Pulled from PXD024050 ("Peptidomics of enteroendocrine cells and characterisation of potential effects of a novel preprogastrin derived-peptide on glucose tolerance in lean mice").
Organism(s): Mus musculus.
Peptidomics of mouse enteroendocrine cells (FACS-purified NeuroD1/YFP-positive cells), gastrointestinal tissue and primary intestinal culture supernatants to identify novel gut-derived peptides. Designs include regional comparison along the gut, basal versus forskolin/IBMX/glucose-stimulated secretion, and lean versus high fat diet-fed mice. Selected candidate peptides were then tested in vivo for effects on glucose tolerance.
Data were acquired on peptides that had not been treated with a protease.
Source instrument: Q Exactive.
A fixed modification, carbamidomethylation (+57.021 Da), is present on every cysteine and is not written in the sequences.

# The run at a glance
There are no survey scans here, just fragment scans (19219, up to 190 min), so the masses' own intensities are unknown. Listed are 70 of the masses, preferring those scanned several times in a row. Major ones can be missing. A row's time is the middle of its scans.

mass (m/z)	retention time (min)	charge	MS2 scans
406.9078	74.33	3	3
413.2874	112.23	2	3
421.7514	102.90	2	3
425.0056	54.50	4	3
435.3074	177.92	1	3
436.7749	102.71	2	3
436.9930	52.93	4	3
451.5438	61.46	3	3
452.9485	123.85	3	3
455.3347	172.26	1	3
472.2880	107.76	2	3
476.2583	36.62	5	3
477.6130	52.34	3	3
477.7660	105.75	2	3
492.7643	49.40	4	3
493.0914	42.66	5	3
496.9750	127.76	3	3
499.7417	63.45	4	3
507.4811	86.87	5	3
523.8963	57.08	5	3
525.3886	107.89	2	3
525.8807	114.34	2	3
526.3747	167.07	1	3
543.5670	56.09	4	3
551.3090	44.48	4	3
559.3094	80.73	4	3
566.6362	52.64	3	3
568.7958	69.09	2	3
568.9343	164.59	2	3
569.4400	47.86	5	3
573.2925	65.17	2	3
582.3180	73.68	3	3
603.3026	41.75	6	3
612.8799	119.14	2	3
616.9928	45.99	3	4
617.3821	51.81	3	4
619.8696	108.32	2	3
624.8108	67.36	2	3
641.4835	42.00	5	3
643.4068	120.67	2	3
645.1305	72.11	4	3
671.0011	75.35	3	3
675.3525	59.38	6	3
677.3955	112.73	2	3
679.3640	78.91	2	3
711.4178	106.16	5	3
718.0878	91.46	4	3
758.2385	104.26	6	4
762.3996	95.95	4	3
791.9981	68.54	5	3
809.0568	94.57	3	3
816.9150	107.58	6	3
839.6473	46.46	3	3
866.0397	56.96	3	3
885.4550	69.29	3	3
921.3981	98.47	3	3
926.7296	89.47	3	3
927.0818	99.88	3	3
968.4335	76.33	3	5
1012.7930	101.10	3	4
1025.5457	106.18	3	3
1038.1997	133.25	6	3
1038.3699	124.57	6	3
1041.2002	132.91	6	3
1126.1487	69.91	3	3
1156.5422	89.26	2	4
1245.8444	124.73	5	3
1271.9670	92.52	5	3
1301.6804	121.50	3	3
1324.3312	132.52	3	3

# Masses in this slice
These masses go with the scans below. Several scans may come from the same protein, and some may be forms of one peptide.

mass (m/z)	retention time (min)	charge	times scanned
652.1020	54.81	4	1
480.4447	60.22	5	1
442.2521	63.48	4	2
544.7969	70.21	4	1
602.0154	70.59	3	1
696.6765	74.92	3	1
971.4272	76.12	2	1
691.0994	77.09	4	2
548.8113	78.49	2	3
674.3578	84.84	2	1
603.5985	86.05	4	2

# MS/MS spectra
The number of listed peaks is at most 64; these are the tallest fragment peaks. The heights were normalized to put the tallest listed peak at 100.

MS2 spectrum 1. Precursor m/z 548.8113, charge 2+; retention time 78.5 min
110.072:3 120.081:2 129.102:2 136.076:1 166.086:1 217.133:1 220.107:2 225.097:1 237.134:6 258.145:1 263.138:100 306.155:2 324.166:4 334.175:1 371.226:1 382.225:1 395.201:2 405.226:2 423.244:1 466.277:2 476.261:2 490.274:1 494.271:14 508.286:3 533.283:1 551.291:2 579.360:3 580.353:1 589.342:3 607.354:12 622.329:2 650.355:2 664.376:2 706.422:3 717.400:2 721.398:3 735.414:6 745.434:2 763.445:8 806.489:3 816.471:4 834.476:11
Peaks accounted for:
166.086 y1 +F
263.138 y2 +P
334.175 y3 +A
237.134 b2 +VH
324.166 b3 +S
494.271 b5 +VA
607.354 b6 +I
706.422 b7 +V
763.445 b8 +G
382.225 b8^2+
834.476 b9 +A
306.155 b3-H2O
405.226 b4-H2O
476.261 b5-H2O
589.342 b6-H2O
745.434 b8-H2O
816.471 b9-H2O
466.277 a5
579.360 a6
806.489 a9
225.097 HS internal
258.145 SVA internal
371.226 SVAI internal
395.201 HSVA internal
110.072 immonium H
120.081 immonium F
Suggested sequence: VHSVAIVGAPF
Reliability: secure

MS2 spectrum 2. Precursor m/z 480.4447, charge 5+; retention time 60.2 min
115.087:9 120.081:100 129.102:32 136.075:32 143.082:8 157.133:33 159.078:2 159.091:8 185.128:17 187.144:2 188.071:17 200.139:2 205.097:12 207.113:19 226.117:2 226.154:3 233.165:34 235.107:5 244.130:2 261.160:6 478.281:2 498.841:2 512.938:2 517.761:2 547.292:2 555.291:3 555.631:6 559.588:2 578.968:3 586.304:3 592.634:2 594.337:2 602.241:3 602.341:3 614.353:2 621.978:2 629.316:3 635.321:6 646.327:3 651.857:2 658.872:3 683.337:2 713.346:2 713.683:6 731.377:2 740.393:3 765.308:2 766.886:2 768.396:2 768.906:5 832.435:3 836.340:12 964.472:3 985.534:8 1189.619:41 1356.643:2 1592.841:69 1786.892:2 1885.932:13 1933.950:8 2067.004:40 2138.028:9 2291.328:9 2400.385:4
Peaks accounted for:
205.097 y1 +W
964.472 y8
1189.619 y10 +PK
651.857 y11^2+ +I
635.321 y16^3+
2067.004 y17 +Y
2138.028 y18 +A
713.346 y18^3+
261.160 b2 +FL
586.304 y10-H2O^2+
1885.932 y16-H2O
233.165 a2
157.133 LA-CO internal
185.128 LA internal
207.113 AY-CO internal
226.154 PK internal
235.107 AY internal
244.130 DK internal
120.081 immonium F
136.075 immonium Y
159.091 immonium W
Suggested sequence: FLAYEDKNDIPKDKSEKTAW
Reliability: probable

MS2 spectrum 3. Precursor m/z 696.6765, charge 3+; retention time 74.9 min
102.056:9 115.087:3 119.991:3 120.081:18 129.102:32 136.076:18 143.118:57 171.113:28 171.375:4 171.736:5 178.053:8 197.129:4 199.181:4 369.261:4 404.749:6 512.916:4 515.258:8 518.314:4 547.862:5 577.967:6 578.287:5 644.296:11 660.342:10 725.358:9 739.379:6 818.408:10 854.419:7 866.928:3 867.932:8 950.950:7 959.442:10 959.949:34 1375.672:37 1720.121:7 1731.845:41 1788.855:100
Peaks accounted for:
515.258 y4
644.296 y5 +E
660.342 y11^2+
1731.845 y14 +PWE
1788.855 y15 +G
959.442 y16^2+ +E
171.113 b2 +GL
950.950 y16-NH3^2+
143.118 a2
102.056 immonium E
Suggested sequence: GLEGPWERPPPLDEPQRD
Reliability: probable

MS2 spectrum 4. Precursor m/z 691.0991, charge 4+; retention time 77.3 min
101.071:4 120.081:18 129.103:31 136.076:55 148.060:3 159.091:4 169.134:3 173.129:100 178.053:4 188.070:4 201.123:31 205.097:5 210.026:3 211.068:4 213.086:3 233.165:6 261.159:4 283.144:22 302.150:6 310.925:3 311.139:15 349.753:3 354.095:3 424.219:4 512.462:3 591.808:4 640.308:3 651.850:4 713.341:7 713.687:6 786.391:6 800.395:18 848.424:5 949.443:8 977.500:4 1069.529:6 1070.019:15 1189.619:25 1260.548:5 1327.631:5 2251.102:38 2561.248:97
Compared with scan 2, the neutral mass is about 363.18 Da heavier. Recurring here: that scan's y1, y10, y11^2+ and y18^3+.
Peaks accounted for:
205.097 y1 +W
1189.619 y10
651.850 y11^2+ +I
1069.529 y18^2+
713.341 y18^3+
2251.102 y19 +L
2561.248 y21 +YF
201.123 b2 +SL
1327.631 b11-NH3
173.129 a2
233.165 FL-CO internal
261.159 FL internal
283.144 YF-CO internal
311.139 YF internal
424.219 LYF internal
120.081 immonium F
136.076 immonium Y
159.091 immonium W
Suggested sequence: SLYFLAYEDKNDIPKDKSEKTAW
Reliability: probable

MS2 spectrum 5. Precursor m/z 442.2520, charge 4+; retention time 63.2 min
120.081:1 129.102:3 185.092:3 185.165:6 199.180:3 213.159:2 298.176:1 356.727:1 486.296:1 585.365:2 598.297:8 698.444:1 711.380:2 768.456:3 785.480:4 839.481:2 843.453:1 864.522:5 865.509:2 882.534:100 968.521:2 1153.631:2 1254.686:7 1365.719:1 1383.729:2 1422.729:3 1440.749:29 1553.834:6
Peaks accounted for:
598.297 y4
711.380 y5 +L
839.481 y6 +K
968.521 y7 +E
1153.631 y9 +GK
1254.686 y10 +T
1383.729 y11 +E
1440.749 y12 +G
1553.834 y13 +L
213.159 b2 +VL
1365.719 y11-H2O
1422.729 y12-H2O
185.165 a2
Suggested sequence: VLLGETGKEKLPRYY
Reliability: secure

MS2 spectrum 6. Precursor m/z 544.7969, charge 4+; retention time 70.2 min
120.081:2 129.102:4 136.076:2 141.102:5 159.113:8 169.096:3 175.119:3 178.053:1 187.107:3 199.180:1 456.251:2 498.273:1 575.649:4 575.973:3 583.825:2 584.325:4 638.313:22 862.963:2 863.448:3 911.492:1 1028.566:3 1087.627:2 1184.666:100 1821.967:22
Peaks accounted for:
175.119 y1 +R
1087.627 y8
1184.666 y9 +P
862.963 y14^2+
575.649 y14^3+
1821.967 y15 +P
911.492 y15^2+
498.273 y17^4+ +PA
187.107 b2 +SV
583.825 y9-H2O^2+
584.325 y9-NH3^2+
169.096 b2-H2O
159.113 a2
638.313 PPSQLD internal
Suggested sequence: SVPAPPSQLDPRQVEMIRR
Reliability: probable

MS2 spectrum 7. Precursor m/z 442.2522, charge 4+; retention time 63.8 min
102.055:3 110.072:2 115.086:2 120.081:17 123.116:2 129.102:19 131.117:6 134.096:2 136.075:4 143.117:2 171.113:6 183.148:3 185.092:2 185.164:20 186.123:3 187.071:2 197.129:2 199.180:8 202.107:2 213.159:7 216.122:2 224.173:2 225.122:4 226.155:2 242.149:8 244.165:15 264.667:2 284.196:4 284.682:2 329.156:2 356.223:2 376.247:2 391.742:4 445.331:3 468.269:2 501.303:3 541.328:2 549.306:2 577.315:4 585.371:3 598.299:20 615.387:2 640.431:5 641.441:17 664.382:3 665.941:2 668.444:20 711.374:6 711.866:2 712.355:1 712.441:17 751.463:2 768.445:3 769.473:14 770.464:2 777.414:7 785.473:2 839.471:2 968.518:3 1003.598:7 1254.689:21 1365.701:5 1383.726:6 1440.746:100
The same precursor as scan 5. Recurring here: scan 5's b2, y4, y5, y6, y7, y10, y11 and y12.
Peaks accounted for:
598.299 y4
711.374 y5 +L
839.471 y6 +K
968.518 y7 +E
577.315 y9^2+ +GK
1254.689 y10 +T
1383.726 y11 +E
1440.746 y12 +G
777.414 y13^2+ +L
213.159 b2 +VL
1365.701 y11-H2O
711.866 y12-H2O^2+
712.355 y12-NH3^2+
185.164 a2
143.117 LG-CO internal
171.113 LG internal
186.123 GK internal
187.071 GE internal
284.196 LLG internal
102.055 immonium E
136.075 immonium Y
Suggested sequence: VLLGETGKEKLPRYY
Reliability: secure

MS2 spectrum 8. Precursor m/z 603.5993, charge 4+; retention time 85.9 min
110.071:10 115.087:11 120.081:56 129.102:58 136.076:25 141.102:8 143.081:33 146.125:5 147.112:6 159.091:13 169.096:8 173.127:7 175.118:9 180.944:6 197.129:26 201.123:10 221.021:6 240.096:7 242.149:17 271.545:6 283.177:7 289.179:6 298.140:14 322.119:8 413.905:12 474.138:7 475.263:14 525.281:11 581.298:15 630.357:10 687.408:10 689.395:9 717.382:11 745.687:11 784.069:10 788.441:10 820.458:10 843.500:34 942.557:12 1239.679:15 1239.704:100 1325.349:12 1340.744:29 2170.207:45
Peaks accounted for:
175.118 y1 +R
475.263 y4 +GKD
159.091 y4^3+
687.408 y6 +LV
843.500 y8 +GV
942.557 y9 +V
1239.704 y12 +PAE
413.905 y12^3+
820.458 y16^2+
2170.207 y21
143.081 b2 +AA
242.149 b3 +V
1340.744 b14
115.087 a2
141.102 PA-CO internal
169.096 PA internal
173.127 SI-CO internal
197.129 VP internal
201.123 SI internal
283.177 PGK internal
298.140 PAE internal
630.357 PGKTFV internal
120.081 immonium F
Suggested sequence: AAVPGKTFVSITPAEVGVLVGKDR
Reliability: probable

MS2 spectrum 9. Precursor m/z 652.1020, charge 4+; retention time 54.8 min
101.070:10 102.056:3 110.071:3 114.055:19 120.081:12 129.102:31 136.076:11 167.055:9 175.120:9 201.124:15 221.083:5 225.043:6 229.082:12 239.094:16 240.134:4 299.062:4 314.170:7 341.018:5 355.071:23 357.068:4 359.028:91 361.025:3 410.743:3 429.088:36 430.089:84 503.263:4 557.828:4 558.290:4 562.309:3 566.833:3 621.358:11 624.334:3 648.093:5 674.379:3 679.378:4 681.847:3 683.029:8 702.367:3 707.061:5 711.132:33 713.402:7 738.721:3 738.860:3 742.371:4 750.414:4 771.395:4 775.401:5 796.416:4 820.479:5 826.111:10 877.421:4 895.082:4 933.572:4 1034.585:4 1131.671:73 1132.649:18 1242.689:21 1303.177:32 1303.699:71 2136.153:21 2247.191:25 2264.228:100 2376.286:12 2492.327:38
Peaks accounted for:
175.120 y1 +R
820.479 y6
410.743 y6^2+
933.572 y7 +I
1131.671 y9 +PT
2136.153 y17
2264.228 y18 +Q
2492.327 y20 +DI
114.055 b1 +[+42.0106]-A
229.082 b2 +D
558.290 b14^3+
557.828 y9-NH3^2+
1242.689 y10-NH3
621.358 y10-H2O^2+
2247.191 y18-NH3
314.170 a3
503.263 IFQN internal
101.070 immonium Q
102.056 immonium E
120.081 immonium F
136.076 immonium Y
Suggested sequence: [+42.0106]-ADIQTERAYQKQPTIFQNKKR
Reliability: probable

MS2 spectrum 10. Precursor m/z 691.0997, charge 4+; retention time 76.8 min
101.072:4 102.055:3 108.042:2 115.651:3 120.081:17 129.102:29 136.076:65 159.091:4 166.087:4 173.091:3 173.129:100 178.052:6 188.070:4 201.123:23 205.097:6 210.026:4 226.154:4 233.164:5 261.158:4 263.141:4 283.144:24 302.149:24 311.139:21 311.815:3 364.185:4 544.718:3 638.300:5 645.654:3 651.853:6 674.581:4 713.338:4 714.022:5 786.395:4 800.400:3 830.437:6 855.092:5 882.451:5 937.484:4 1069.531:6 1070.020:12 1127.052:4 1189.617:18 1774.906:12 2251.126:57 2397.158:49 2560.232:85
Same precursor as scan 4. Recurring here: scan 4's b2, y1, y10, y11^2+, y18^2+, y18^3+ and y19.
Peaks accounted for:
205.097 y1 +W
1189.617 y10
651.853 y11^2+ +I
830.437 y14^2+ +KND
1774.906 y15 +D
1069.531 y18^2+ +AYE
713.338 y18^3+
2251.126 y19 +L
201.123 b2 +SL
364.185 b3 +Y
173.129 a2
173.091 TA internal
226.154 PK internal
233.164 FL-CO internal
261.158 FL internal
283.144 YF-CO internal
311.139 YF internal
102.055 immonium E
120.081 immonium F
136.076 immonium Y
159.091 immonium W
Suggested sequence: SLYFLAYEDKNDIPKDKSEKTAW
Reliability: probable

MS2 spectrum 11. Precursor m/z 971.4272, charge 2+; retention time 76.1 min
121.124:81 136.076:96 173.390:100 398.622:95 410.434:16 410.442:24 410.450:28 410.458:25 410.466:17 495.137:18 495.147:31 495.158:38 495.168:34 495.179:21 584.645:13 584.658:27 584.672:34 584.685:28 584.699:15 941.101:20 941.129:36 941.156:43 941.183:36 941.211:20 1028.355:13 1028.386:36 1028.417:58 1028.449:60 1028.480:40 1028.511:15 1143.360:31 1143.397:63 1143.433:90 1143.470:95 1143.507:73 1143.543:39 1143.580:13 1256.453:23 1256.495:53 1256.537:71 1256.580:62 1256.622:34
Peaks accounted for: no ion series assigned
Suggested sequence: unassigned

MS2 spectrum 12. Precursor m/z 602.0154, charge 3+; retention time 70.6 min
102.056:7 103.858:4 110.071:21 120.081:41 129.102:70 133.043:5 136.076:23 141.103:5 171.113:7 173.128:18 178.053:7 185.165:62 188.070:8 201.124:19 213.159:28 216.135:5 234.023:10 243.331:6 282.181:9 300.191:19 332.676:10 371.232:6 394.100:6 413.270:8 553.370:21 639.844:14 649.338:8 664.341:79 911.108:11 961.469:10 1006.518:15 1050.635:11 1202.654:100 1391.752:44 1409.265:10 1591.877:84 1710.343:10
Peaks accounted for:
664.341 y5
332.676 y5^2+
1006.518 y8 +TQI
639.844 y11^2+ +GSK
1391.752 y12 +I
1591.877 y14 +SL
213.159 b2 +LV
300.191 b3 +S
413.270 b4 +L
282.181 b3-H2O
185.165 a2
171.113 IG internal
173.128 SL-CO internal
201.124 SL internal
216.135 SK internal
136.076 immonium Y
Suggested sequence: LVSLIGSKTQIPTQRY
Reliability: probable

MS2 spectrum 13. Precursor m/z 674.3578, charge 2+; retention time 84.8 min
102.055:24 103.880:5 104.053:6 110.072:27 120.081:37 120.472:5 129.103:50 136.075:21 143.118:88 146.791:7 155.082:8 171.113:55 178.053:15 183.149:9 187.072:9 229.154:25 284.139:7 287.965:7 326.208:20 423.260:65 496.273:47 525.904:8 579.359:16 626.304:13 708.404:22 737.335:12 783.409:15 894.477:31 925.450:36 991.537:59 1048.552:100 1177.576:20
Against scan 3, the neutral mass is about 740.31 Da lighter. Shared peaks include scan 3's b2. Shifted by that mass: that scan's y14 to 991.537 (y8 here), y15 to 1048.552 (y9 here).
Peaks accounted for:
229.154 y2 +PL
326.208 y3 +P
423.260 y4 +P
579.359 y5 +R
708.404 y6 +E
894.477 y7 +W
991.537 y8 +P
496.273 y8^2+
1048.552 y9 +G
171.113 b2 +GL
925.450 b8
143.118 a2
155.082 GP internal
187.072 EG internal
284.139 PW internal
102.055 immonium E
Suggested sequence: GLEGPWERPPPL
Reliability: secure

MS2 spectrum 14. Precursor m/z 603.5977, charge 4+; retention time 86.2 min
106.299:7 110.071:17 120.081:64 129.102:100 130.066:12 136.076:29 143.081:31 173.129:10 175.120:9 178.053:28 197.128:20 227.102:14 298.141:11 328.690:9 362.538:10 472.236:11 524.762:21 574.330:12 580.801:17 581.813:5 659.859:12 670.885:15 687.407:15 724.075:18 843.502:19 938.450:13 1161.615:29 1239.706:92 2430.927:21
The same precursor as scan 8 and at about the same time. Recurring here: scan 8's b2, y1, y6, y8 and y12.
Peaks accounted for:
175.120 y1 +R
574.330 y5
687.407 y6 +L
843.502 y8 +GV
1239.706 y12
724.075 y21^3+
143.081 b2 +AA
670.885 b14^2+
197.128 VP internal
298.141 PAE internal
120.081 immonium F
Suggested sequence: AAVPGKTFVSITPAEVGVLVGKDR
Reliability: probable

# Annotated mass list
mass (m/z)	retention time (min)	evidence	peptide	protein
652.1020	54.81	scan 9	[+42.0106]-ADIQTERAYQKQPTIFQNKKR	Rps11
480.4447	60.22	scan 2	FLAYEDKNDIPKDKSEKTAW	Glo1
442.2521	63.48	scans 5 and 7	VLLGETGKEKLPRYY	Rps11
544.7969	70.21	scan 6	SVPAPPSQLDPRQVEMIRR	Ppp1r1b
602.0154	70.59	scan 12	LVSLIGSKTQIPTQRY	Psma1
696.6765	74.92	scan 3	GLEGPWERPPPLDEPQRD	Ppp1r1b
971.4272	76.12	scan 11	no label	-
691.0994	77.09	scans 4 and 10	SLYFLAYEDKNDIPKDKSEKTAW	Glo1
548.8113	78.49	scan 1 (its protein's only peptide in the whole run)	VHSVAIVGAPF	Arg2 (rests on one peptide)
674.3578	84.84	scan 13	GLEGPWERPPPL	Ppp1r1b
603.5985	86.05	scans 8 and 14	AAVPGKTFVSITPAEVGVLVGKDR	Pfn1

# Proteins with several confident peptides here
- Scans 2, 4 and 10: 2 peptides of Lactoylglutathione lyase (Glo1, Q9CPU0). These scans cover residues 69-91 of its 184 residues.
- Scans 3, 6 and 13: 3 peptides of Protein phosphatase 1 regulatory subunit 1B (Ppp1r1b, Q60829). These scans cover residues 12-30 and 151-168 of its 194 residues.
- Scans 5, 7 and 9: 2 peptides of Small ribosomal subunit protein uS17 (Rps11, P62281). These scans cover residues 2-37 of its 158 residues.